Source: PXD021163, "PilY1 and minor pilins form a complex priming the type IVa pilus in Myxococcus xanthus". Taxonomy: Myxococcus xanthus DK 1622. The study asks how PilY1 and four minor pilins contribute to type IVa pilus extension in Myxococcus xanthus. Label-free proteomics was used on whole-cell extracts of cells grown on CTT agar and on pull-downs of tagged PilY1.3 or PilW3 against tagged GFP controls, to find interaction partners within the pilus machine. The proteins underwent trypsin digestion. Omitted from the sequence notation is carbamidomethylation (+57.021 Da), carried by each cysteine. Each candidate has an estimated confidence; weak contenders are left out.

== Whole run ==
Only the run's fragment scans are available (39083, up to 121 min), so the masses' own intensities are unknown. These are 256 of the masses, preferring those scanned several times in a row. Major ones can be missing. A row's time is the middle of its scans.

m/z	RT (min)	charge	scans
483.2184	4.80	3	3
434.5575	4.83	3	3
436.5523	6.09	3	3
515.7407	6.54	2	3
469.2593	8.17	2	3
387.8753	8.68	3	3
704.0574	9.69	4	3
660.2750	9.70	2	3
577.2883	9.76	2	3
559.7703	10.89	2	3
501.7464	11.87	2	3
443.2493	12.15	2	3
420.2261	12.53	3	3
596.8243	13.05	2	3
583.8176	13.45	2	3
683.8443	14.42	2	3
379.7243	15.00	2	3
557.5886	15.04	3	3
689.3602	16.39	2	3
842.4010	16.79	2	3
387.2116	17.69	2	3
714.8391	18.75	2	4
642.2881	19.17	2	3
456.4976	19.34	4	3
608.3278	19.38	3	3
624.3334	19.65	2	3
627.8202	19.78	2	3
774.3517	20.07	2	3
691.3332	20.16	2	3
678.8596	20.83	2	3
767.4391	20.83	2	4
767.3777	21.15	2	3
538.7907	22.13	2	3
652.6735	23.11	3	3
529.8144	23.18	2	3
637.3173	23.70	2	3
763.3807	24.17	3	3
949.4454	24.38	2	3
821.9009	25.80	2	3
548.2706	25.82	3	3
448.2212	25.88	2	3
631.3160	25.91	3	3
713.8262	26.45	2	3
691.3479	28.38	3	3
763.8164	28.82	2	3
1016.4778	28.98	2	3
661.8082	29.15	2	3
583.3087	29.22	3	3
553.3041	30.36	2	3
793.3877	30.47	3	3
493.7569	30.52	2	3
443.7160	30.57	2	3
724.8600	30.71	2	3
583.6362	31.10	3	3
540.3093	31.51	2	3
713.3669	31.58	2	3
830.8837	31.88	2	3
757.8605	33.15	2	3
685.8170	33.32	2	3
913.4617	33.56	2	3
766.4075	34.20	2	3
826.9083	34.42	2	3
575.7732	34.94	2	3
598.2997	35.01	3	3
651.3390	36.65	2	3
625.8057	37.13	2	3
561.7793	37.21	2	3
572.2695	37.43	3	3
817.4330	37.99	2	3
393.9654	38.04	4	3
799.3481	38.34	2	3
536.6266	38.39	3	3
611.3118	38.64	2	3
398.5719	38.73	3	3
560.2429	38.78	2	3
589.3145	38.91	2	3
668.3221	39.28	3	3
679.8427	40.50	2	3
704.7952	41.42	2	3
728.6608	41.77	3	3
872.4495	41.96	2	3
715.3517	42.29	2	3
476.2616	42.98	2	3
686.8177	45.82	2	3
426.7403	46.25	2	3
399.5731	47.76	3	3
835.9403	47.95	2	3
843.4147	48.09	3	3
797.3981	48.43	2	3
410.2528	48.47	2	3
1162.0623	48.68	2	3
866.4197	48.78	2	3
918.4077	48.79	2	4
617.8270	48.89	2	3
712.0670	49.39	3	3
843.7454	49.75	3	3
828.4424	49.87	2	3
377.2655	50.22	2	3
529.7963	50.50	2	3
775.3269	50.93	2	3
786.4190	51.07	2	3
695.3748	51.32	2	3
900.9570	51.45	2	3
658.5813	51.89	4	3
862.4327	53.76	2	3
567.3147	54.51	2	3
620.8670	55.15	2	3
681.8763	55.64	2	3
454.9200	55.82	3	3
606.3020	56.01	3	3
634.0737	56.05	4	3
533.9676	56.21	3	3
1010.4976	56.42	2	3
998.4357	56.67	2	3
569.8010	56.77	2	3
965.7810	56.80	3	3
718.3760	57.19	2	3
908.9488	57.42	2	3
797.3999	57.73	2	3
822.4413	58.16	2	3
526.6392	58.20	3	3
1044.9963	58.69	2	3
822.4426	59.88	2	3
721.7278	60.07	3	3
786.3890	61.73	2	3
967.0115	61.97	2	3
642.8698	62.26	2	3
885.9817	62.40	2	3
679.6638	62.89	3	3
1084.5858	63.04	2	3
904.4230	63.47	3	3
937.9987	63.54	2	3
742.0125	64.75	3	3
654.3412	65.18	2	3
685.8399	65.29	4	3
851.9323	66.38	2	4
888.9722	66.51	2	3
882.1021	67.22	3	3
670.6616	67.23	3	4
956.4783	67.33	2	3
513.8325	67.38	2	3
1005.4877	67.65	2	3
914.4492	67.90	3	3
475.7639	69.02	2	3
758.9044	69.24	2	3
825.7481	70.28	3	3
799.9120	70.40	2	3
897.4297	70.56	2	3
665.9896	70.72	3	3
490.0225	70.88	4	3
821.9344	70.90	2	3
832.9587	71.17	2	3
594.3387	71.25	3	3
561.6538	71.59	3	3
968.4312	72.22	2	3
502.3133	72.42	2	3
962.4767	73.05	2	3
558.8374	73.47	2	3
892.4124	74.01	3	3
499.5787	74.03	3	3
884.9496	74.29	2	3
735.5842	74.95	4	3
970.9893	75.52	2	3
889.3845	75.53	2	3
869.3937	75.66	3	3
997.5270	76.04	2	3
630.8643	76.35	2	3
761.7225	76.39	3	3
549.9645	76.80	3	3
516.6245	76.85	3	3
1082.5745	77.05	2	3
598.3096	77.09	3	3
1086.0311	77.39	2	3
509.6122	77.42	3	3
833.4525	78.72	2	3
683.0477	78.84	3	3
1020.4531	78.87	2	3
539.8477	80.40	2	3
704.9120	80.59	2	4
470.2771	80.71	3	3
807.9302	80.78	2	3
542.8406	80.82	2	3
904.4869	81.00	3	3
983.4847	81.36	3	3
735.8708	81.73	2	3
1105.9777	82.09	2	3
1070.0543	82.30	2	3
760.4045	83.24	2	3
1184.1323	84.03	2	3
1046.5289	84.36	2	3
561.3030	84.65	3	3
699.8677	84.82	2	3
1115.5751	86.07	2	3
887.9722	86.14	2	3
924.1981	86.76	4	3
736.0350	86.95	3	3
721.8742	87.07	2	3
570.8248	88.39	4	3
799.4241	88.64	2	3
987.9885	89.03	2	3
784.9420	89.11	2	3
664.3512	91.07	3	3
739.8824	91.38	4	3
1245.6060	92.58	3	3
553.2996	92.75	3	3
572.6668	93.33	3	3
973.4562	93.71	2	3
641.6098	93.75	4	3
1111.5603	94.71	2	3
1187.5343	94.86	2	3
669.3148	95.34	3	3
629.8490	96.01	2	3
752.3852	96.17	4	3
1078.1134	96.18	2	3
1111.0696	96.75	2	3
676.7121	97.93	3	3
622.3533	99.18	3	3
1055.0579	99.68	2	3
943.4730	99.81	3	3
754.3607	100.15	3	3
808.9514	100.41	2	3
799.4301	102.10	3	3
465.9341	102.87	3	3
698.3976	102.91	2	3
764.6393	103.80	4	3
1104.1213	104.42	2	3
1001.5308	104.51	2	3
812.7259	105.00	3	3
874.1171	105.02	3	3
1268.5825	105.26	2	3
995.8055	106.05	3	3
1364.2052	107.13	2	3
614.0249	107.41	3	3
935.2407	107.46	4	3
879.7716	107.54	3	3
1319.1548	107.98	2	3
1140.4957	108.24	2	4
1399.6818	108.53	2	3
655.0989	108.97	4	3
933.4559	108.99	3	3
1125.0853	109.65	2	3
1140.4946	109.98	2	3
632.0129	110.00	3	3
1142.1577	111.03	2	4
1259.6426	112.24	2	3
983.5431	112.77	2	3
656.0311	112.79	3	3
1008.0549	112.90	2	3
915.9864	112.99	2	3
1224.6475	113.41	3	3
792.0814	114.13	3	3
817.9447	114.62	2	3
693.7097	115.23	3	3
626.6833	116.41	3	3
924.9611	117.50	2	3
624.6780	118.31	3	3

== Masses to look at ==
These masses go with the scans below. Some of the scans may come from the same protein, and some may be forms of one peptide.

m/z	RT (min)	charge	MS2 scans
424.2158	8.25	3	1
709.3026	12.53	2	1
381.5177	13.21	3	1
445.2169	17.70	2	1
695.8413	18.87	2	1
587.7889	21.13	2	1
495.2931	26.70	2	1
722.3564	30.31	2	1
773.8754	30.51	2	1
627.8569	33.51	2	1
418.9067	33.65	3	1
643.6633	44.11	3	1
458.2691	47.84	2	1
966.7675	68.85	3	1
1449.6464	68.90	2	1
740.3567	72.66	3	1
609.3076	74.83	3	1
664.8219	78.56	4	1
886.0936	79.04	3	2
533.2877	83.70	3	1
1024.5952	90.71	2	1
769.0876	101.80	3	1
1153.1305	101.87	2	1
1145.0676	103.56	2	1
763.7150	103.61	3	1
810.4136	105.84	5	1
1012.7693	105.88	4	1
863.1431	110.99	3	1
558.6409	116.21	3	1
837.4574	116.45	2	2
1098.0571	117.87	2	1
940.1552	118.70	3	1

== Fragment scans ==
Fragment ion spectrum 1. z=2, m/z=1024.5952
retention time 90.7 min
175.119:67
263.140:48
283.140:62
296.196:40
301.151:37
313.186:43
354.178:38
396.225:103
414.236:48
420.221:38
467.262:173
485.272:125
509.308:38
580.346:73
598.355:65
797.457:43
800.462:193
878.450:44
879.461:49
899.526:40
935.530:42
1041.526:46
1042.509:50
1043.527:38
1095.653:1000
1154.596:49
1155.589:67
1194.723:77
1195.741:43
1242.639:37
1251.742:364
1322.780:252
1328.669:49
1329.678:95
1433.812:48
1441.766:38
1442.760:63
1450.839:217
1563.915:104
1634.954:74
Fragment annotation:
mz,ion
175.119,y1
420.221,y4
800.462,y8
899.526,y9
1095.653,y11
1194.723,y12
1251.742,y13
1322.780,y14
1450.839,y15
1563.915,y16
1634.954,y17
301.151,b4
414.236,b5
485.272,b6
598.355,b7
797.457,b9
1433.812,y15-NH3
283.140,b4-H2O
396.225,b5-H2O
467.262,b6-H2O
580.346,b7-H2O
935.530,b11-H2O
296.196,int(VPV)
313.186,int(AIQ)
What it could be:
* GAATLAIQAGVPVVPLAVSGTR - 0.99
From: 1-acyl-sn-glycerol-3-phosphate acyltransferase (MXAN_5578, Q1D0V6)

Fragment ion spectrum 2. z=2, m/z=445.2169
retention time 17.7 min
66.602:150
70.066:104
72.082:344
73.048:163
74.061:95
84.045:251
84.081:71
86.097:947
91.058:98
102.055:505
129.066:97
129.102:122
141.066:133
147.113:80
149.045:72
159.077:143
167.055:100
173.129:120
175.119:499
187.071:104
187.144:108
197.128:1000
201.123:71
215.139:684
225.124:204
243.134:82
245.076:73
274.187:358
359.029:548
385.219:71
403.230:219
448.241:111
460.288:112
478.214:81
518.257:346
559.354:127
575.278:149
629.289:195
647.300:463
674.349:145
Fragment annotation:
mz,ion
175.119,y1
274.187,y2
403.230,y3
518.257,y4
647.300,y5
243.134,b2
385.219,y3-H2O
629.289,y5-H2O
225.124,b2-H2O
102.055,a1
215.139,a2
245.076,int(ED)
72.082,imm(V)
84.045,imm(E-H2O)
86.097,imm(L/I)
What it could be:
* ELEDEVR - 0.99
From: HAD superfamily (Subfamily IG) hydrolase, 5'-nucleotidase (MXAN_7091, Q1CWL9)

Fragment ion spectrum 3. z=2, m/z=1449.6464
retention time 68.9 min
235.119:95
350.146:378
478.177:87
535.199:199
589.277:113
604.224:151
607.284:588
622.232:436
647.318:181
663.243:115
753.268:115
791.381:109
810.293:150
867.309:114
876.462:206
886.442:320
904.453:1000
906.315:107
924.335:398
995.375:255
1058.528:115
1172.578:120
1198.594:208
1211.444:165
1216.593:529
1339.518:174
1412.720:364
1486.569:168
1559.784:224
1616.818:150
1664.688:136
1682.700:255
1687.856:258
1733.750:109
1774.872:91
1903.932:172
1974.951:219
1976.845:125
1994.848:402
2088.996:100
Fragment annotation:
mz,ion
478.177,y5
535.199,y6
622.232,y7
753.268,y8
810.293,y9
867.309,y10
924.335,y11
995.375,y12
1211.444,y14
1339.518,y16
1486.569,y17
1682.700,y19
1994.848,y23
607.284,b6
791.381,b8
904.453,b9
1058.528,b11
1216.593,b13
1412.720,b15
1559.784,b16
1616.818,b17
1687.856,b18
1774.872,b19
1903.932,b20
1974.951,b21
2088.996,b23
604.224,y7-H2O
906.315,y11-H2O
1664.688,y19-H2O
1976.845,y23-H2O
589.277,b6-H2O
886.442,b9-H2O
1198.594,b13-H2O
876.462,a9
235.119,int(PH)
350.146,int(PHD)
647.318,int(PHDPSL)
What it could be:
* GSLPHDPSLPGGTPVFGASEAGGGMSGTDGGE - 0.99
From: HAD superfamily (Subfamily IG) hydrolase, 5'-nucleotidase (MXAN_7091, Q1CWL9)

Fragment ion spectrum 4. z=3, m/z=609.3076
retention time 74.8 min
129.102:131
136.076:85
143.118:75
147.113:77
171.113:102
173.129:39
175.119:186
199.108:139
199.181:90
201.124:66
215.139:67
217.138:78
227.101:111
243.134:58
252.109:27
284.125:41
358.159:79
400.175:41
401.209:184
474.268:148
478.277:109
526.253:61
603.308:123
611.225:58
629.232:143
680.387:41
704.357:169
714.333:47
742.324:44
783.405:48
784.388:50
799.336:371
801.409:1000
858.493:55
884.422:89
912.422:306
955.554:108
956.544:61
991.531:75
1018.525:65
Fragment annotation:
mz,ion
175.119,y1
474.268,y4
603.308,y5
704.357,y6
801.409,y7
401.209,y7²⁺
252.109,b2
629.232,b5
799.336,b7
400.175,b7²⁺
912.422,b8
783.405,y7-H2O
784.388,y7-NH3
611.225,b5-H2O
884.422,a8
143.118,int(IG-CO)
171.113,int(IG)
199.108,int(PT)
215.139,int(IE-CO)
243.134,int(IE)
What it could be:
* HNDFDIGLIPTEGIER - 0.99
From: TonB-dependent receptor (MXAN_6911, Q1CX48)

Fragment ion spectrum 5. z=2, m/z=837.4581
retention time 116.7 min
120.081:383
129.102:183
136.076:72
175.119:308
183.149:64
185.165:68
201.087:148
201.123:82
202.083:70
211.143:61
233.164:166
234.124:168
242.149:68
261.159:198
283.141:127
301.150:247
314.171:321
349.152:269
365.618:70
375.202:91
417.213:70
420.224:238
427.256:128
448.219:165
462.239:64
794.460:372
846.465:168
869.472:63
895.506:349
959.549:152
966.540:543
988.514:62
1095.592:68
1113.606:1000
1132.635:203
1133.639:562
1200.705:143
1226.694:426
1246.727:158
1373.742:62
Fragment annotation:
mz,ion
175.119,y1
794.460,y6
895.506,y7
966.540,y8
1113.606,y9
1226.694,y10
301.150,b3
448.219,b4
1095.592,y9-H2O
283.141,b3-H2O
420.224,a4
202.083,int(SN)
233.164,int(FL-CO)
261.159,int(FL)
349.152,int(SNF)
375.202,int(NFL)
417.213,int(FATP)
120.081,imm(F)
136.076,imm(Y)
What it could be:
* VSNFLFATPFVYLR - 0.99
From: HAD superfamily (Subfamily IG) hydrolase, 5'-nucleotidase (MXAN_7091, Q1CWL9)

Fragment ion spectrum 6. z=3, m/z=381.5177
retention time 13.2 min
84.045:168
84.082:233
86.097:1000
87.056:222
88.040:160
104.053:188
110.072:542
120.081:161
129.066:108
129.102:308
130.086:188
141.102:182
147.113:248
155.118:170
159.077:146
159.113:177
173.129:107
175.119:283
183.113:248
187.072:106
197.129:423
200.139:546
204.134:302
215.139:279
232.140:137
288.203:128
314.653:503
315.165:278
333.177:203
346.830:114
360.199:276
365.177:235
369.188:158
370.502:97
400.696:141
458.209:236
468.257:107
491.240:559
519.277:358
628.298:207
Fragment annotation:
mz,ion
175.119,y1
232.140,y2
360.199,y3
491.240,y4
628.298,y5
314.653,y5²⁺
365.177,y6²⁺
400.696,y7²⁺
458.209,y8²⁺
87.056,a1
200.139,a2
315.165,a3
159.077,int(DA-CO)
187.072,int(DA)
84.045,imm(Q-NH3)
86.097,imm(L/I)
88.040,imm(D)
104.053,imm(M)
110.072,imm(H)
What it could be:
* NLDATHMQGR - 0.99
From: HAD superfamily (Subfamily IG) hydrolase, 5'-nucleotidase (MXAN_7091, Q1CWL9)

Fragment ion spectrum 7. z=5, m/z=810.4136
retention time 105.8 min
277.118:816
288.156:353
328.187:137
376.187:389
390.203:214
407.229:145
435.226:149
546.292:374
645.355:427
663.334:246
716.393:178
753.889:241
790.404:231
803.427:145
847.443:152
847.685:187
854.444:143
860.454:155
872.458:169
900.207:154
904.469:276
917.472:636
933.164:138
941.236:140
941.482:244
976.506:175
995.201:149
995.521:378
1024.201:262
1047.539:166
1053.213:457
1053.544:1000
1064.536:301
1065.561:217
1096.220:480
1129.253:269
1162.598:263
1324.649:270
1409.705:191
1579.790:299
Fragment annotation:
mz,ion
546.292,y4
645.355,y5
716.393,y6
803.427,y7
860.454,y8
917.472,y9
1064.536,y10
1324.649,y12
1579.790,y15
790.404,y15²⁺
854.444,y16²⁺
976.506,y18²⁺
933.164,y26³⁺
995.201,y28³⁺
1024.201,y29³⁺
1053.213,y30³⁺
1096.220,y31³⁺
1129.253,y32³⁺
288.156,b3
435.226,b4
663.334,b6
995.521,b28³⁺
1162.598,b22-NH3²⁺
407.229,a4
277.118,int(FE)
328.187,int(EVV)
376.187,int(FEV)
390.203,int(LFE)
1053.544,y30³⁺ isotope
What it could be:
* SSLFEVVESSGEALLRPHTGPFKPGTPYFGGSAVELER - 0.99
From: HAD superfamily (Subfamily IG) hydrolase, 5'-nucleotidase (MXAN_7091, Q1CWL9)

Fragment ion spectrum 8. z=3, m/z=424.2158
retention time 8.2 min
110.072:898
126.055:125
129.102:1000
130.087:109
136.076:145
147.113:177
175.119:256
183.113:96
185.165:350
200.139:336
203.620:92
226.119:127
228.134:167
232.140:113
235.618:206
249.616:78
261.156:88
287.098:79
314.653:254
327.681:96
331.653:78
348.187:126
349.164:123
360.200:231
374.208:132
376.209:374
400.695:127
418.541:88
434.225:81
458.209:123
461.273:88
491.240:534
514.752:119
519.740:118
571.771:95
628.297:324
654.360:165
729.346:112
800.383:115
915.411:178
Compared with scan 6, this peptide measures about 128.09 Da heavier. The peaks in common include scan 6's y1, y2, y3, y4, y5, y5²⁺, y7²⁺ and y8²⁺.
Fragment annotation:
mz,ion
175.119,y1
232.140,y2
360.200,y3
491.240,y4
628.297,y5
314.653,y5²⁺
729.346,y6
800.383,y7
400.695,y7²⁺
915.411,y8
458.209,y8²⁺
514.752,y9²⁺
571.771,y10²⁺
226.119,b2-NH3
418.541,parent-NH3³⁺
200.139,int(NL-CO)
228.134,int(NL)
110.072,imm(H)
What it could be:
* KNLDATHMQGR - 0.99
From: HAD superfamily (Subfamily IG) hydrolase, 5'-nucleotidase (MXAN_7091, Q1CWL9)

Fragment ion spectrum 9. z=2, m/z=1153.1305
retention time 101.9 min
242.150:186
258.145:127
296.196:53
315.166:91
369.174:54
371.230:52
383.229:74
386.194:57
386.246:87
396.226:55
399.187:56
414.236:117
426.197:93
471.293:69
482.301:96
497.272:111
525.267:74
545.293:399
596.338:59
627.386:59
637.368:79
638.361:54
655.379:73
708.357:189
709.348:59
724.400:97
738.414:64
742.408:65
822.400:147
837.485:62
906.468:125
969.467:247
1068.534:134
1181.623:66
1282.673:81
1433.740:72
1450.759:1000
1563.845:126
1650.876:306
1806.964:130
Fragment annotation:
mz,ion
545.293,y5
708.357,y6
822.400,y7
969.467,y8
1068.534,y9
1181.623,y10
1282.673,y11
1450.759,y13
1563.845,y14
1650.876,y15
1806.964,y17
242.150,b2
655.379,b7
742.408,b8
258.145,y2-H2O
1433.740,y13-NH3
369.174,b4-NH3
637.368,b7-H2O
724.400,b8-H2O
837.485,b9-H2O
627.386,a7
315.166,int(SGLG)
383.229,int(LPAT)
399.187,int(PTAE)
482.301,int(PATLV)
What it could be:
* LQSGLGVSLPATLVFNYPTAEK - 0.99
From: Non-ribosomal peptide synthase/polyketide synthase (MXAN_4299, Q1D4E9)

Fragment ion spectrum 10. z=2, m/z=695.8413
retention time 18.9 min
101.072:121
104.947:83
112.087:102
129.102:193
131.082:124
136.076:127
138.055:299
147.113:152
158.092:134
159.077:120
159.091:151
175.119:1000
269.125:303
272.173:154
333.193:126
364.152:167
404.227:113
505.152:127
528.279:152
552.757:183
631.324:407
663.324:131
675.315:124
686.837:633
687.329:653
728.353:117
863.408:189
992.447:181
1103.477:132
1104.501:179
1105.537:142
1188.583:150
Fragment annotation:
mz,ion
175.119,y1
663.324,y5
863.408,y7
992.447,y8
1105.537,y9
631.324,y10²⁺
528.279,b4
728.353,b6
1103.477,b9
158.092,y1-NH3
269.125,b2-NH3
686.837,parent-H2O²⁺
687.329,parent-NH3²⁺
101.072,imm(Q)
112.087,imm(R-NH3)
What it could be:
* ERLEAESCQIR - 0.99
From: HAD superfamily (Subfamily IG) hydrolase, 5'-nucleotidase (MXAN_7091, Q1CWL9)

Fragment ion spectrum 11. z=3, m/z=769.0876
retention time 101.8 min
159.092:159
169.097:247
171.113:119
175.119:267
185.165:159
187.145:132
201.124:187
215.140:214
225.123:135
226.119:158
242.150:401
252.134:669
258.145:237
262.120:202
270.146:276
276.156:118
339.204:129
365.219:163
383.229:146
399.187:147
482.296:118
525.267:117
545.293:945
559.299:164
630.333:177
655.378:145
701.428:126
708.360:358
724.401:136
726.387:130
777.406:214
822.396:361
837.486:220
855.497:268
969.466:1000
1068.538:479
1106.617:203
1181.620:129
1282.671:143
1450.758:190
The same neutral mass as scan 9, in a different charge state and at about the same time. Shared peaks include that scan's y5, y6, y7, y8, y9, y10, y11 and y13.
Fragment annotation:
mz,ion
276.156,y2
545.293,y5
708.360,y6
822.396,y7
969.466,y8
1068.538,y9
1181.620,y10
1282.671,y11
1450.758,y13
242.150,b2
655.378,b7
855.497,b9
258.145,y2-H2O
225.123,b2-NH3
724.401,b8-H2O
837.486,b9-H2O
1106.617,b12-H2O
169.097,int(PA)
171.113,int(GL)
187.145,int(TL-CO)
201.124,int(SL)
215.140,int(TL)
252.134,int(PAT-H2O)
262.120,int(FN)
270.146,int(PAT)
383.229,int(LPAT)
399.187,int(PTAE)
482.296,int(PATLV)
What it could be:
* LQSGLGVSLPATLVFNYPTAEK - 0.99
From: Non-ribosomal peptide synthase/polyketide synthase (MXAN_4299, Q1D4E9)

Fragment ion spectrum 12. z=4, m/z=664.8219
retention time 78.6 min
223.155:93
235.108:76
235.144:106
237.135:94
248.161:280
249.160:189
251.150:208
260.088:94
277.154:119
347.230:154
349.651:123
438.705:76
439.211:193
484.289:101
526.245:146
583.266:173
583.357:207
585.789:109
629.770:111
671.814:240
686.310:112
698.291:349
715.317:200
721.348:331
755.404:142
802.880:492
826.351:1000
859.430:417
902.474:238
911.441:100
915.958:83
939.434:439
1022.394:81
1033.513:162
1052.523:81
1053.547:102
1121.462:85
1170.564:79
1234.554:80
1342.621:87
Fragment annotation:
mz,ion
248.161,y2
347.230,y3
484.289,y4
583.357,y5
755.404,y7
902.474,y8
1033.513,y9
1170.564,y10
585.789,y10²⁺
1342.621,y12
671.814,y12²⁺
721.348,y13²⁺
802.880,y14²⁺
859.430,y15²⁺
915.958,y16²⁺
251.150,b2
439.211,b4
526.245,b5
583.266,b6
698.291,b7
349.651,b7²⁺
826.351,b8
939.434,b9
1052.523,b10
223.155,a2
911.441,a9
237.135,int(VH)
249.160,int(LY-CO)
260.088,int(SGD)
277.154,int(LY)
What it could be:
* HLGMSGDQILYVGDHMFGDVHVTK - 0.99
From: HAD superfamily (Subfamily IG) hydrolase, 5'-nucleotidase (MXAN_7091, Q1CWL9)

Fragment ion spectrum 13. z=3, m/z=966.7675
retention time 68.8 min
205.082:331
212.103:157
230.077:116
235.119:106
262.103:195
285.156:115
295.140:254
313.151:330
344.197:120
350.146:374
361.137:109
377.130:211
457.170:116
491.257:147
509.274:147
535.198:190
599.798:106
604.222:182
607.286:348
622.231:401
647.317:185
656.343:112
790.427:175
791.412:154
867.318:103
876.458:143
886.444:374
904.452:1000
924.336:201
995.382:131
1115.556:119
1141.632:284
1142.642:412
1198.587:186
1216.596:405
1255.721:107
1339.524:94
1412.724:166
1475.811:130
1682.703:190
The same neutral mass as scan 3, in a different charge state and at about the same time. Recurring here: that scan's b15, y6, y7, y10, y11, y12, y16 and y19.
Fragment annotation:
mz,ion
205.082,y2
262.103,y3
377.130,y4
535.198,y6
622.231,y7
867.318,y10
924.336,y11
995.382,y12
1339.524,y16
1682.703,y19
607.286,b6
904.452,b9
1115.556,b12
1216.596,b13
1412.724,b15
604.222,y7-H2O
295.140,b6-H2O²⁺
886.444,b9-H2O
1198.587,b13-H2O
599.798,b13-H2O²⁺
876.458,a9
212.103,int(PGG)
230.077,int(DGG)
235.119,int(PH)
313.151,int(PGGT)
344.197,int(PVF)
350.146,int(PHD)
361.137,int(SGTD)
509.274,int(PSLPGG)
647.317,int(PHDPSL)
What it could be:
* GSLPHDPSLPGGTPVFGASEAGGGMSGTDGGE - 0.90
From: HAD superfamily (Subfamily IG) hydrolase, 5'-nucleotidase (MXAN_7091, Q1CWL9)

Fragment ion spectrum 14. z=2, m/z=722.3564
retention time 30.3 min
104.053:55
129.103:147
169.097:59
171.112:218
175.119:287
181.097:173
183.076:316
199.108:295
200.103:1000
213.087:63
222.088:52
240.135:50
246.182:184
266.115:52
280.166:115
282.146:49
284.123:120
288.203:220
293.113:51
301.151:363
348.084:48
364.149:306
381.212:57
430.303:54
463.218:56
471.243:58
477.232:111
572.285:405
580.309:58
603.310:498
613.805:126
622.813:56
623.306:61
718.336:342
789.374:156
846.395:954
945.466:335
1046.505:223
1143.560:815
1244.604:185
Fragment annotation:
mz,ion
175.119,y1
288.203,y2
603.310,y5
718.336,y6
789.374,y7
846.395,y8
945.466,y9
1046.505,y10
1143.560,y11
572.285,y11²⁺
1244.604,y12
622.813,y12²⁺
200.103,b2
301.151,b3
613.805,y12-H2O²⁺
183.076,b2-NH3
284.123,b3-NH3
580.309,b6-H2O
171.112,int(TP-CO)
181.097,int(TP-H2O)
199.108,int(TP)
What it could be:
* AQTPTVGAN[Deamidated]GEELR - 0.99
From: TonB-dependent receptor (MXAN_6911, Q1CX48)

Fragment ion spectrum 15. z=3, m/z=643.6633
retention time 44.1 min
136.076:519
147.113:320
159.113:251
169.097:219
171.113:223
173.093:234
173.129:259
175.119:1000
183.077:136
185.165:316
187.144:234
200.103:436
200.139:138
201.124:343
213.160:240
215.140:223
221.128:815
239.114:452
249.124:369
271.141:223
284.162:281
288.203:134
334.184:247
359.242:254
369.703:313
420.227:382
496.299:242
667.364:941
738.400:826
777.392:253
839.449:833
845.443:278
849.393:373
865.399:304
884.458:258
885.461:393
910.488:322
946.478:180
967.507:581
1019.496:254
Fragment annotation:
mz,ion
175.119,y1
288.203,y2
359.242,y3
496.299,y4
667.364,y6
334.184,y6²⁺
738.400,y7
369.703,y7²⁺
839.449,y8
420.227,y8²⁺
910.488,y9
967.507,y10
249.124,b2
849.393,b7
1019.496,b9
221.128,a2
171.113,int(LG)
173.093,int(AT)
239.114,int(TH)
What it could be:
* TFTHTFNLGATAGNHAIR - 0.99
From: Uncharacterized protein (MXAN_2876, Q1D8D6)

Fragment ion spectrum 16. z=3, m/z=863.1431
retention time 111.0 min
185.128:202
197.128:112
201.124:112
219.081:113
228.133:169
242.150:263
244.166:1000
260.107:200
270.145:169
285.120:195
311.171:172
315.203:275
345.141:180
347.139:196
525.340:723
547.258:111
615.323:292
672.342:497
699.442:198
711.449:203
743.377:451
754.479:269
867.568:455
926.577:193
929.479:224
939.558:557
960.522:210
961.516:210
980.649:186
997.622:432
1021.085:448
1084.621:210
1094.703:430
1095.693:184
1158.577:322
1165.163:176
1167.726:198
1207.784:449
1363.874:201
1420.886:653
Fragment annotation:
mz,ion
244.166,y2
315.203,y3
525.340,y5
754.479,y7
867.568,y8
980.649,y9
1094.703,y10
1207.784,y11
1363.874,y13
1420.886,y14
939.558,y19²⁺
1021.085,y20²⁺
260.107,b3
347.139,b4
547.258,b6
185.128,int(AL)
201.124,int(SL)
219.081,int(MS)
228.133,int(IN)
242.150,int(ALG)
345.141,int(GSEA)
What it could be:
* GAMSSLYGSEALGGVINIITKPIAPK - 0.99
From: TonB-dependent receptor (MXAN_6911, Q1CX48)

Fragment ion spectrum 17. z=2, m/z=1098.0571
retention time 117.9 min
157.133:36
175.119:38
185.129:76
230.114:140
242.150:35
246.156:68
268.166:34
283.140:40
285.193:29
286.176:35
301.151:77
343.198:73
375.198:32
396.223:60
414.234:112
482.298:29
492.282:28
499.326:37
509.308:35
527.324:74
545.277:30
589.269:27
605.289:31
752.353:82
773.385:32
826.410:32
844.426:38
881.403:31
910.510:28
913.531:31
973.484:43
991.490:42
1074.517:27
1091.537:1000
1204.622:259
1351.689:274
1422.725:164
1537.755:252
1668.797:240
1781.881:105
Fragment annotation:
mz,ion
175.119,y1
246.156,y2
375.198,y3
605.289,y5
752.353,y6
881.403,y7
1091.537,y9
1204.622,y10
1351.689,y11
1422.725,y12
1537.755,y13
1668.797,y14
1781.881,y15
185.129,b2
286.176,b3
414.234,b4
527.324,b5
773.385,b7
844.426,b8
991.490,b9
1074.517,y9-NH3
268.166,b3-H2O
396.223,b4-H2O
509.308,b5-H2O
826.410,b8-H2O
973.484,b9-H2O
157.133,a2
499.326,a5
230.114,int(TQ)
242.150,int(QL)
283.140,int(ATQ-H2O)
301.151,int(ATQ)
343.198,int(TQL)
What it could be:
* LATQLMDAFIPLEFTEEAR - 0.99
From: Non-ribosomal peptide synthase/polyketide synthase (MXAN_4299, Q1D4E9)

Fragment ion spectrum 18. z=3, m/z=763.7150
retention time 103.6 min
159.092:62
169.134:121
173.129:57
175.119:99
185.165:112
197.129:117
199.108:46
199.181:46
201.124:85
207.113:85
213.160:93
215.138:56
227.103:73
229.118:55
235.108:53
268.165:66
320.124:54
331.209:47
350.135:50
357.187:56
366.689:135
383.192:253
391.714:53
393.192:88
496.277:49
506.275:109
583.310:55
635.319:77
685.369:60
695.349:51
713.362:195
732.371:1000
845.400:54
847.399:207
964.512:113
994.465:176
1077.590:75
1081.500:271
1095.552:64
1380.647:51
Fragment annotation:
mz,ion
175.119,y1
393.192,y3
506.275,y4
635.319,y5
732.371,y6
366.689,y6²⁺
847.399,y7
994.465,y8
1081.500,y9
1380.647,y12
213.160,b2
713.362,b6
1095.552,b10
695.349,b6-H2O
185.165,a2
685.369,a6
169.134,int(PV-CO)
173.129,int(LS-CO)
197.129,int(PV)
199.108,int(PE-CO)
201.124,int(LS)
207.113,int(SF-CO)
227.103,int(PE)
229.118,int(VE)
235.108,int(SF)
268.165,int(PVA)
350.135,int(SFD)
383.192,int(PVAD)
496.277,int(PVADL)
583.310,int(PVADLS)
159.092,imm(W)
What it could be:
* LVEQGWPVADLSFDPELSMR - 0.99
From: HAD superfamily (Subfamily IG) hydrolase, 5'-nucleotidase (MXAN_7091, Q1CWL9)

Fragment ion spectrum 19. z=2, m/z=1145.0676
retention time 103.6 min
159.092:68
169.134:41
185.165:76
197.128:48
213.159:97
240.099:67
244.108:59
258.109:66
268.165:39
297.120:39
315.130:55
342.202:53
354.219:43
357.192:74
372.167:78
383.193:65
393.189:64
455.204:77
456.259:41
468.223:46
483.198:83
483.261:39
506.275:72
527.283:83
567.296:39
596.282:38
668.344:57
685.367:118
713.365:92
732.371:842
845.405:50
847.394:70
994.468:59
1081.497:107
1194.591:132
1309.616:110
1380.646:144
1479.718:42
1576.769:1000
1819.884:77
Same neutral mass as scan 18, at another charge and at about the same time. Shared peaks include scan 18's b6, y3, y4, y6, y7, y8, y9 and y12.
Fragment annotation:
mz,ion
393.189,y3
506.275,y4
732.371,y6
847.394,y7
994.468,y8
1081.497,y9
1194.591,y10
1309.616,y11
1380.646,y12
1479.718,y13
1576.769,y14
1819.884,y16
213.159,b2
342.202,b3
527.283,b5
713.365,b6
185.165,a2
685.367,a6
169.134,int(PV-CO)
197.128,int(PV)
240.099,int(EQ-H2O)
244.108,int(GW)
258.109,int(EQ)
268.165,int(PVA)
297.120,int(EQG-H2O)
315.130,int(EQG)
372.167,int(QGW)
383.193,int(PVAD)
159.092,imm(W)
What it could be:
* LVEQGWPVADLSFDPELSMR - 0.99
From: HAD superfamily (Subfamily IG) hydrolase, 5'-nucleotidase (MXAN_7091, Q1CWL9)

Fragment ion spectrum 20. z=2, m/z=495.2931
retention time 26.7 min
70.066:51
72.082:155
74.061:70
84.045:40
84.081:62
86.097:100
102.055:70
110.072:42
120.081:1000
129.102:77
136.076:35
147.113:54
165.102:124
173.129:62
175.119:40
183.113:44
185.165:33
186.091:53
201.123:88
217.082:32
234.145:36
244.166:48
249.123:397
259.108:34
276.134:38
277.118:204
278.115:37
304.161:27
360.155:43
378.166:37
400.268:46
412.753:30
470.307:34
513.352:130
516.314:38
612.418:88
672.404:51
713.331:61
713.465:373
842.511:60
Fragment annotation:
mz,ion
147.113,y1
244.166,y2
400.268,y3
513.352,y4
612.418,y5
713.465,y6
842.511,y7
277.118,b2
378.166,b3
129.102,y1-H2O
412.753,y7-H2O²⁺
259.108,b2-H2O
360.155,b3-H2O
249.123,a2
173.129,int(TV-CO)
183.113,int(TV-H2O)
201.123,int(TV)
470.307,int(TVLR)
70.066,imm(P)
72.082,imm(V)
74.061,imm(T)
84.045,imm(E-H2O)
84.081,imm(K-NH3)
86.097,imm(L/I)
102.055,imm(E)
120.081,imm(F)
What it could be:
* FETVLRPK - 0.99
From: Non-ribosomal peptide synthase/polyketide synthase (MXAN_4299, Q1D4E9)

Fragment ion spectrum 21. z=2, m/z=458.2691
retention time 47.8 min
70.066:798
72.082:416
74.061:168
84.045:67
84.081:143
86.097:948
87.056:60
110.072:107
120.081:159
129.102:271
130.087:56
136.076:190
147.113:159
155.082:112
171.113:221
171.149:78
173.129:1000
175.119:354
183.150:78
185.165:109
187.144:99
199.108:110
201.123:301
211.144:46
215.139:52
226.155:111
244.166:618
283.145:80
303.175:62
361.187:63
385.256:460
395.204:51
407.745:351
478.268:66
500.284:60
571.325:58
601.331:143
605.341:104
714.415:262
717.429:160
Fragment annotation:
mz,ion
147.113,y1
244.166,y2
717.429,y7
407.745,y8²⁺
199.108,b2
129.102,y1-H2O
130.087,y1-NH3
226.155,y2-H2O
74.061,a1
171.113,a2
155.082,int(PG)
183.150,int(IP-CO)
211.144,int(IP)
361.187,int(GFGV)
571.325,int(PGFGVI)
70.066,imm(P)
72.082,imm(V)
84.081,imm(K-NH3)
86.097,imm(L/I)
120.081,imm(F)
What it could be:
* TPGFGVIPK - 0.99
From: Non-ribosomal peptide synthase/polyketide synthase (MXAN_4299, Q1D4E9)

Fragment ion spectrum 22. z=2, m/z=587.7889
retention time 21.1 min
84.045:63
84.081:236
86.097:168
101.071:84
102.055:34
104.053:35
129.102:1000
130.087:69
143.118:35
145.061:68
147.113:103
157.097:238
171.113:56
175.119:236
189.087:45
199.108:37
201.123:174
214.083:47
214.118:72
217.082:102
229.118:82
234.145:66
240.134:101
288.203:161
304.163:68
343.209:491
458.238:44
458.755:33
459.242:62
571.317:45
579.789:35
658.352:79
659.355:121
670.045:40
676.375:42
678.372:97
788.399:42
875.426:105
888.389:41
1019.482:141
Fragment annotation:
mz,ion
175.119,y1
343.209,y3
458.238,y4
571.317,y5
658.352,y6
157.097,b2
214.118,b3
129.102,a2
145.061,int(GS)
189.087,int(SE-CO)
201.123,int(SI)
217.082,int(SE)
229.118,int(ID)
84.045,imm(E-H2O)
86.097,imm(L/I)
102.055,imm(E)
What it could be:
* GVGSSESIDPAR - 0.99
From: Non-ribosomal peptide synthase/polyketide synthase (MXAN_4299, Q1D4E9)

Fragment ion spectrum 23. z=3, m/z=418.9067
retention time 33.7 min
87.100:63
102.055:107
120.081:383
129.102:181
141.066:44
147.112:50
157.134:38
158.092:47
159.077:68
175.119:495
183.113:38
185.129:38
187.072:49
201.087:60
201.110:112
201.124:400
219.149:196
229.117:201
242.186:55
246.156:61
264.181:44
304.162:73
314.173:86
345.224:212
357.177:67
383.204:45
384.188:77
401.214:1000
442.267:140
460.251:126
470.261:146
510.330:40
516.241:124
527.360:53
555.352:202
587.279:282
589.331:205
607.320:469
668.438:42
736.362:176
Fragment annotation:
mz,ion
175.119,y1
304.162,y2
401.214,y3
201.110,y3²⁺
516.241,y4
587.279,y5
242.186,b2
442.267,b4
555.352,b5
668.438,b6
158.092,y1-NH3
383.204,y3-H2O
384.188,y3-NH3
157.134,int(IA-CO)
159.077,int(AD-CO)
185.129,int(IA)
187.072,int(AD)
201.087,int(AE)
314.173,int(AEI)
102.055,imm(E)
What it could be:
* LKAEIIADPER - 0.99
From: HAD superfamily (Subfamily IG) hydrolase, 5'-nucleotidase (MXAN_7091, Q1CWL9)
Probably mixed in: VEFDVAR (2+), giving b2 229.117, y2 246.156, y3 345.224, y4 460.251, y5 607.320, y6 736.362

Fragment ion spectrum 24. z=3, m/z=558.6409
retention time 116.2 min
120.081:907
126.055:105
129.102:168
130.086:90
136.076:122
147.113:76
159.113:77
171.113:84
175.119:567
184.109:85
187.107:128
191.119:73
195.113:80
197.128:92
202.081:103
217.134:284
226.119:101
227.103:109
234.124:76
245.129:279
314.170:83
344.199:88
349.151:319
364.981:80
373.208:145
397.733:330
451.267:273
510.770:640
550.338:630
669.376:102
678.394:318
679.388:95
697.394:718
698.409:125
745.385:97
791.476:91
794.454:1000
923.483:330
Fragment annotation:
mz,ion
175.119,y1
451.267,y3
550.338,y4
697.394,y5
794.454,y6
397.733,y6²⁺
187.107,b2
159.113,a2
202.081,int(SN)
217.134,int(PF-CO)
245.129,int(PF)
344.199,int(PFV)
349.151,int(SNF)
120.081,imm(F)
136.076,imm(Y)
What it could be:
* VSNFLFATPFVYLR - 0.90
From: HAD superfamily (Subfamily IG) hydrolase, 5'-nucleotidase (MXAN_7091, Q1CWL9)

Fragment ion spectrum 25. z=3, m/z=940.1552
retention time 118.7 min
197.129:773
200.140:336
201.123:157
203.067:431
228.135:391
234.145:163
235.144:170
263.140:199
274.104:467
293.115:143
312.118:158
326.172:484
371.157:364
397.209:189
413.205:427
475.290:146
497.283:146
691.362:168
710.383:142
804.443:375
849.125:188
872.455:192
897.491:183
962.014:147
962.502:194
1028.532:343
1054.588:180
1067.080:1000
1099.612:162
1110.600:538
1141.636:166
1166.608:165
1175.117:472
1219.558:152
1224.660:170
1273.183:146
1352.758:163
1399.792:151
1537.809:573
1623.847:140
Fragment annotation:
mz,ion
234.145,y2
475.290,y4
691.362,y6
804.443,y7
1054.588,y9
1352.758,y12
897.491,y17²⁺
962.014,y18²⁺
1067.080,y20²⁺
1110.600,y21²⁺
1175.117,y22²⁺
1224.660,y23²⁺
1273.183,y24²⁺
849.125,y24³⁺
203.067,b2
274.104,b3
371.157,b4
1166.608,y22-NH3²⁺
197.129,int(PV)
200.140,int(NL-CO)
201.123,int(LS)
228.135,int(NL)
326.172,int(PVE)
397.209,int(APVE)
413.205,int(PVES)
What it could be:
* SDAPVESPLEGLAEANLAHLLSEQLSK - 0.99
From: Non-ribosomal peptide synthase/polyketide synthase (MXAN_4299, Q1D4E9)

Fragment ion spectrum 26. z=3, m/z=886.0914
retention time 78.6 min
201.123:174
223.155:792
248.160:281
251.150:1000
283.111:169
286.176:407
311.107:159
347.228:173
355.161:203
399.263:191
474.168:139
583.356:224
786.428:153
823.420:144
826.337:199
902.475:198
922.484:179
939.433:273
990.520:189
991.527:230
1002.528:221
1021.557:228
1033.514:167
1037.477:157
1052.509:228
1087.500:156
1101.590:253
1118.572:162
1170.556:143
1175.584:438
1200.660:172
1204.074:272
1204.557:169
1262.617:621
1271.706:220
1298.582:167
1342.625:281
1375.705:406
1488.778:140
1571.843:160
Same neutral mass as scan 12, at another charge and at about the same time. Recurring here: scan 12's b10, y2, y3, y5, y8, y9, y10 and y12.
Fragment annotation:
mz,ion
248.160,y2
347.228,y3
583.356,y5
902.475,y8
1033.514,y9
1170.556,y10
1342.625,y12
251.150,b2
826.337,b8
939.433,b9
1052.509,b10
1037.477,b19²⁺
223.155,a2
201.123,int(VT)
What it could be:
* HLGMSGDQILYVGDHMFGDVHVTK - 0.90
From: HAD superfamily (Subfamily IG) hydrolase, 5'-nucleotidase (MXAN_7091, Q1CWL9)

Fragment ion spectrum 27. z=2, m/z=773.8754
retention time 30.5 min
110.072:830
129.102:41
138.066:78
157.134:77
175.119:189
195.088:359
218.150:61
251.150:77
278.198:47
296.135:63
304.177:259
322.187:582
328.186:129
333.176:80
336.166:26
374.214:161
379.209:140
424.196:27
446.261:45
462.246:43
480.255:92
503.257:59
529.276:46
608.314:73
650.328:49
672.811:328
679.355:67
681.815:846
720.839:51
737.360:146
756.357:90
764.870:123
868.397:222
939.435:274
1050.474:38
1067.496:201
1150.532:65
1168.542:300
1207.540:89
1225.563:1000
Fragment annotation:
mz,ion
175.119,y1
374.214,y3
503.257,y4
650.328,y5
737.360,y6
868.397,y7
939.435,y8
1067.496,y9
1168.542,y10
1225.563,y11
681.815,y12²⁺
322.187,b3
379.209,b4
480.255,b5
608.314,b6
679.355,b7
1050.474,y9-NH3
1150.532,y10-H2O
672.811,y12-H2O²⁺
304.177,b3-H2O
462.246,b5-H2O
157.134,a2
764.870,parent-H2O²⁺
195.088,int(HG)
251.150,int(LH)
296.135,int(HGT)
424.196,int(HGTQ)
110.072,imm(H)
What it could be:
* ALHGTQAMSFEAQR - 0.99
From: HAD superfamily (Subfamily IG) hydrolase, 5'-nucleotidase (MXAN_7091, Q1CWL9)

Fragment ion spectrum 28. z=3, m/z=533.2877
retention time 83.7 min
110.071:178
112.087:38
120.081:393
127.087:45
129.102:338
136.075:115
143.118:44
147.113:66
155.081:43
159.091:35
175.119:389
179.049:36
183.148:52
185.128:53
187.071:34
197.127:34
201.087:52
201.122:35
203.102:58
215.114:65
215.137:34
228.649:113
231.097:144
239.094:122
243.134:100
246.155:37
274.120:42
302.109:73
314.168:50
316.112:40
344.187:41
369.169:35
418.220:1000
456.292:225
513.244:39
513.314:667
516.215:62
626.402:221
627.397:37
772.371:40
Fragment annotation:
mz,ion
175.119,y1
246.155,y2
456.292,y4
228.649,y4²⁺
513.314,y5
626.402,y6
231.097,b2
344.187,b3
772.371,b7
203.102,a2
314.168,int(LEA)
316.112,int(DAE)
112.087,imm(R-NH3)
What it could be:
* TELEALDAELGPLAR - 0.99
From: HAD superfamily (Subfamily IG) hydrolase, 5'-nucleotidase (MXAN_7091, Q1CWL9)

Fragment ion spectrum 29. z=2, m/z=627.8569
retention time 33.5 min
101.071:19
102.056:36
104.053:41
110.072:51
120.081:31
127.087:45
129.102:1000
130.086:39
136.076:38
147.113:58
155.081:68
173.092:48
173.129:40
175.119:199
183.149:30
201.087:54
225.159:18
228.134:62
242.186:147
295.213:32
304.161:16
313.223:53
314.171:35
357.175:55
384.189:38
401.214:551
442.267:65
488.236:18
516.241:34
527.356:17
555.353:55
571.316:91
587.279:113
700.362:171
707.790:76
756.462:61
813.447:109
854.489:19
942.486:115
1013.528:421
The same neutral mass as scan 23, in a different charge state and at about the same time. The peaks in common include scan 23's b2, b4, b5, y1, y2, y3, y4 and y5.
Fragment annotation:
mz,ion
175.119,y1
304.161,y2
401.214,y3
516.241,y4
587.279,y5
700.362,y6
813.447,y7
942.486,y8
1013.528,y9
571.316,y10²⁺
242.186,b2
313.223,b3
442.267,b4
555.353,b5
384.189,y3-NH3
225.159,b2-NH3
295.213,b3-H2O
527.356,a5
173.092,int(AE-CO)
201.087,int(AE)
314.171,int(AEI)
102.056,imm(E)
What it could be:
* LKAEIIADPER - 0.99
From: HAD superfamily (Subfamily IG) hydrolase, 5'-nucleotidase (MXAN_7091, Q1CWL9)

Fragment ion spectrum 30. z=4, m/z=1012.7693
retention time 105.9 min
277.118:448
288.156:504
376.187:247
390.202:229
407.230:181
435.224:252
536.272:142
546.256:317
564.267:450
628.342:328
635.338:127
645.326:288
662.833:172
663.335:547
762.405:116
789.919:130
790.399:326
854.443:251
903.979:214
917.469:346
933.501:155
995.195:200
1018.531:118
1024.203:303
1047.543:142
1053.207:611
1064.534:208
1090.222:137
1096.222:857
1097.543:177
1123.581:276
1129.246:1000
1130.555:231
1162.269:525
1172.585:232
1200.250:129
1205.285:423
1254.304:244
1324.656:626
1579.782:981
Same neutral mass as scan 7, at another charge and at about the same time. Recurring here: scan 7's y15, y15²⁺, y16²⁺, y28³⁺, y29³⁺, y30³⁺, y31³⁺ and y32³⁺.
Fragment annotation:
mz,ion
917.469,y9
1064.534,y10
1324.656,y12
662.833,y12²⁺
1579.782,y15
790.399,y15²⁺
854.443,y16²⁺
1172.585,y22²⁺
995.195,y28³⁺
1024.203,y29³⁺
1053.207,y30³⁺
1096.222,y31³⁺
1129.246,y32³⁺
1162.269,y33³⁺
1205.285,y34³⁺
1254.304,y35³⁺
288.156,b3
435.224,b4
564.267,b5
663.335,b6
762.405,b7
546.256,b5-H2O
645.326,b6-H2O
407.230,a4
536.272,a5
635.338,a6
277.118,int(FE)
376.187,int(FEV)
390.202,int(LFE)
628.342,int(PFKPGT)
What it could be:
* SSLFEVVESSGEALLRPHTGPFKPGTPYFGGSAVELER - 0.90
From: HAD superfamily (Subfamily IG) hydrolase, 5'-nucleotidase (MXAN_7091, Q1CWL9)

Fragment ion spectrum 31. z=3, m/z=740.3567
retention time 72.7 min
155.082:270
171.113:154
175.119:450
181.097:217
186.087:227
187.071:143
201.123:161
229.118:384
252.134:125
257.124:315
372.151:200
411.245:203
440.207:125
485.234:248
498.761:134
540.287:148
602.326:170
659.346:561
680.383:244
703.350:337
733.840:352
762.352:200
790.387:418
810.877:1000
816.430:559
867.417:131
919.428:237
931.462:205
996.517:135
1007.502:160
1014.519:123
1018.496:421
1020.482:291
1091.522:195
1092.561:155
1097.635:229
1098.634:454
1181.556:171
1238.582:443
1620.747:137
Fragment annotation:
mz,ion
175.119,y1
411.245,y3
540.287,y4
703.350,y5
816.430,y6
931.462,y7
1018.496,y8
1181.556,y9
1238.582,y10
733.840,y12²⁺
762.352,y13²⁺
1620.747,y14
810.877,y14²⁺
867.417,y15²⁺
229.118,b2
485.234,b5
1020.482,b11-NH3
201.123,a2
155.082,int(PG)
186.087,int(GQ)
187.071,int(DA)
252.134,int(PGP)
257.124,int(AGQ)
372.151,int(DAGQ)
What it could be:
* LDAGQLPGPMGYSDLYEHVR as its M+1 isotope - 0.99
From: HAD superfamily (Subfamily IG) hydrolase, 5'-nucleotidase (MXAN_7091, Q1CWL9)

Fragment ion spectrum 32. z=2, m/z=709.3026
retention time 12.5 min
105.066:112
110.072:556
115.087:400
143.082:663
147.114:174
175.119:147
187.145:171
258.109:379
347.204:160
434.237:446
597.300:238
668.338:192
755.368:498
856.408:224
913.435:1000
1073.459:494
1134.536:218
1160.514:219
Fragment annotation:
mz,ion
175.119,y1
347.204,y3
434.237,y4
597.300,y5
668.338,y6
755.368,y7
856.408,y8
913.435,y9
1073.459,y10
1160.514,y11
143.082,b2
258.109,b3
115.087,a2
What it could be:
* AADSCGTSAYSTAR - 0.99
From: Uncharacterized protein (MXAN_2876, Q1D8D6)

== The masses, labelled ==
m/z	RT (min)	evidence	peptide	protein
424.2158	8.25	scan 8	KNLDATHMQGR	HAD superfamily (Subfamily IG) hydrolase, 5'-nucleotidase (Q1CWL9)
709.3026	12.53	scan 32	AADSCGTSAYSTAR	Uncharacterized protein (Q1D8D6)
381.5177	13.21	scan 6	NLDATHMQGR	HAD superfamily (Subfamily IG) hydrolase, 5'-nucleotidase (Q1CWL9)
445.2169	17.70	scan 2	ELEDEVR	HAD superfamily (Subfamily IG) hydrolase, 5'-nucleotidase (Q1CWL9)
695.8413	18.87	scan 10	ERLEAESCQIR	HAD superfamily (Subfamily IG) hydrolase, 5'-nucleotidase (Q1CWL9)
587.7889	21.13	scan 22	GVGSSESIDPAR	Non-ribosomal peptide synthase/polyketide synthase (Q1D4E9)
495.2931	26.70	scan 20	FETVLRPK	Non-ribosomal peptide synthase/polyketide synthase (Q1D4E9)
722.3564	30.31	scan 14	AQTPTVGAN[Deamidated]GEELR	TonB-dependent receptor (Q1CX48)
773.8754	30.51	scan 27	ALHGTQAMSFEAQR	HAD superfamily (Subfamily IG) hydrolase, 5'-nucleotidase (Q1CWL9)
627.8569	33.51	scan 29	LKAEIIADPER	HAD superfamily (Subfamily IG) hydrolase, 5'-nucleotidase (Q1CWL9)
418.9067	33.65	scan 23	LKAEIIADPER	HAD superfamily (Subfamily IG) hydrolase, 5'-nucleotidase (Q1CWL9)
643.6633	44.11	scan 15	TFTHTFNLGATAGNHAIR	Uncharacterized protein (Q1D8D6)
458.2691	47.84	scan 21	TPGFGVIPK	Non-ribosomal peptide synthase/polyketide synthase (Q1D4E9)
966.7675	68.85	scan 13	GSLPHDPSLPGGTPVFGASEAGGGMSGTDGGE	HAD superfamily (Subfamily IG) hydrolase, 5'-nucleotidase (Q1CWL9)
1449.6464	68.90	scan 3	GSLPHDPSLPGGTPVFGASEAGGGMSGTDGGE	HAD superfamily (Subfamily IG) hydrolase, 5'-nucleotidase (Q1CWL9)
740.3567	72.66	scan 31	LDAGQLPGPMGYSDLYEHVR as its M+1 isotope	HAD superfamily (Subfamily IG) hydrolase, 5'-nucleotidase (Q1CWL9)
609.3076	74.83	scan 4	HNDFDIGLIPTEGIER	TonB-dependent receptor (Q1CX48)
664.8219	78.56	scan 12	HLGMSGDQILYVGDHMFGDVHVTK	HAD superfamily (Subfamily IG) hydrolase, 5'-nucleotidase (Q1CWL9)
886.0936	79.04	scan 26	HLGMSGDQILYVGDHMFGDVHVTK	HAD superfamily (Subfamily IG) hydrolase, 5'-nucleotidase (Q1CWL9)
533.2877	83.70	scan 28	TELEALDAELGPLAR	HAD superfamily (Subfamily IG) hydrolase, 5'-nucleotidase (Q1CWL9)
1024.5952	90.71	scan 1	GAATLAIQAGVPVVPLAVSGTR	1-acyl-sn-glycerol-3-phosphate acyltransferase (Q1D0V6)
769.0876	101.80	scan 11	LQSGLGVSLPATLVFNYPTAEK	Non-ribosomal peptide synthase/polyketide synthase (Q1D4E9)
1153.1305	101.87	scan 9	LQSGLGVSLPATLVFNYPTAEK	Non-ribosomal peptide synthase/polyketide synthase (Q1D4E9)
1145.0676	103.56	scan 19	LVEQGWPVADLSFDPELSMR	HAD superfamily (Subfamily IG) hydrolase, 5'-nucleotidase (Q1CWL9)
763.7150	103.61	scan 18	LVEQGWPVADLSFDPELSMR	HAD superfamily (Subfamily IG) hydrolase, 5'-nucleotidase (Q1CWL9)
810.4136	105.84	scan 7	SSLFEVVESSGEALLRPHTGPFKPGTPYFGGSAVELER	HAD superfamily (Subfamily IG) hydrolase, 5'-nucleotidase (Q1CWL9)
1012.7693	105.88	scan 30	SSLFEVVESSGEALLRPHTGPFKPGTPYFGGSAVELER	HAD superfamily (Subfamily IG) hydrolase, 5'-nucleotidase (Q1CWL9)
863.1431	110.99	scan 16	GAMSSLYGSEALGGVINIITKPIAPK	TonB-dependent receptor (Q1CX48)
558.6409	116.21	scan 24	VSNFLFATPFVYLR	HAD superfamily (Subfamily IG) hydrolase, 5'-nucleotidase (Q1CWL9)
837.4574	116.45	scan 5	VSNFLFATPFVYLR	HAD superfamily (Subfamily IG) hydrolase, 5'-nucleotidase (Q1CWL9)
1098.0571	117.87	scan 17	LATQLMDAFIPLEFTEEAR	Non-ribosomal peptide synthase/polyketide synthase (Q1D4E9)
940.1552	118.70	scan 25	SDAPVESPLEGLAEANLAHLLSEQLSK	Non-ribosomal peptide synthase/polyketide synthase (Q1D4E9)

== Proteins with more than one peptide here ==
- Scans 2, 3, 5, 6, 7, 8, 10, 12, 13, 18, 19, 23, 24, 26, 27, 28, 29, 30 and 31: 13 peptides of HAD superfamily (Subfamily IG) hydrolase, 5'-nucleotidase (MXAN_7091, Q1CWL9). These scans cover residues 56-75, 98-111, 148-189, 261-322, 335-341, 361-371, 402-416, 454-467 and 471-502 of its 502 residues.
- Scans 4, 14 and 16: 3 peptides of TonB-dependent receptor (MXAN_6911, Q1CX48). These scans cover residues 124-139, 145-170 and 179-192 of its 664 residues.
- Scans 9, 11, 17, 20, 21, 22 and 25: 6 peptides of Non-ribosomal peptide synthase/polyketide synthase (MXAN_4299, Q1D4E9). These scans cover residues 2689-2696, 2778-2786, 2870-2881, 2900-2940 and 2945-2971 of its 2973 residues.
- Scans 15 and 32: 2 peptides of Uncharacterized protein (MXAN_2876, Q1D8D6). These scans cover residues 984-997 and 1133-1150 of its 1201 residues.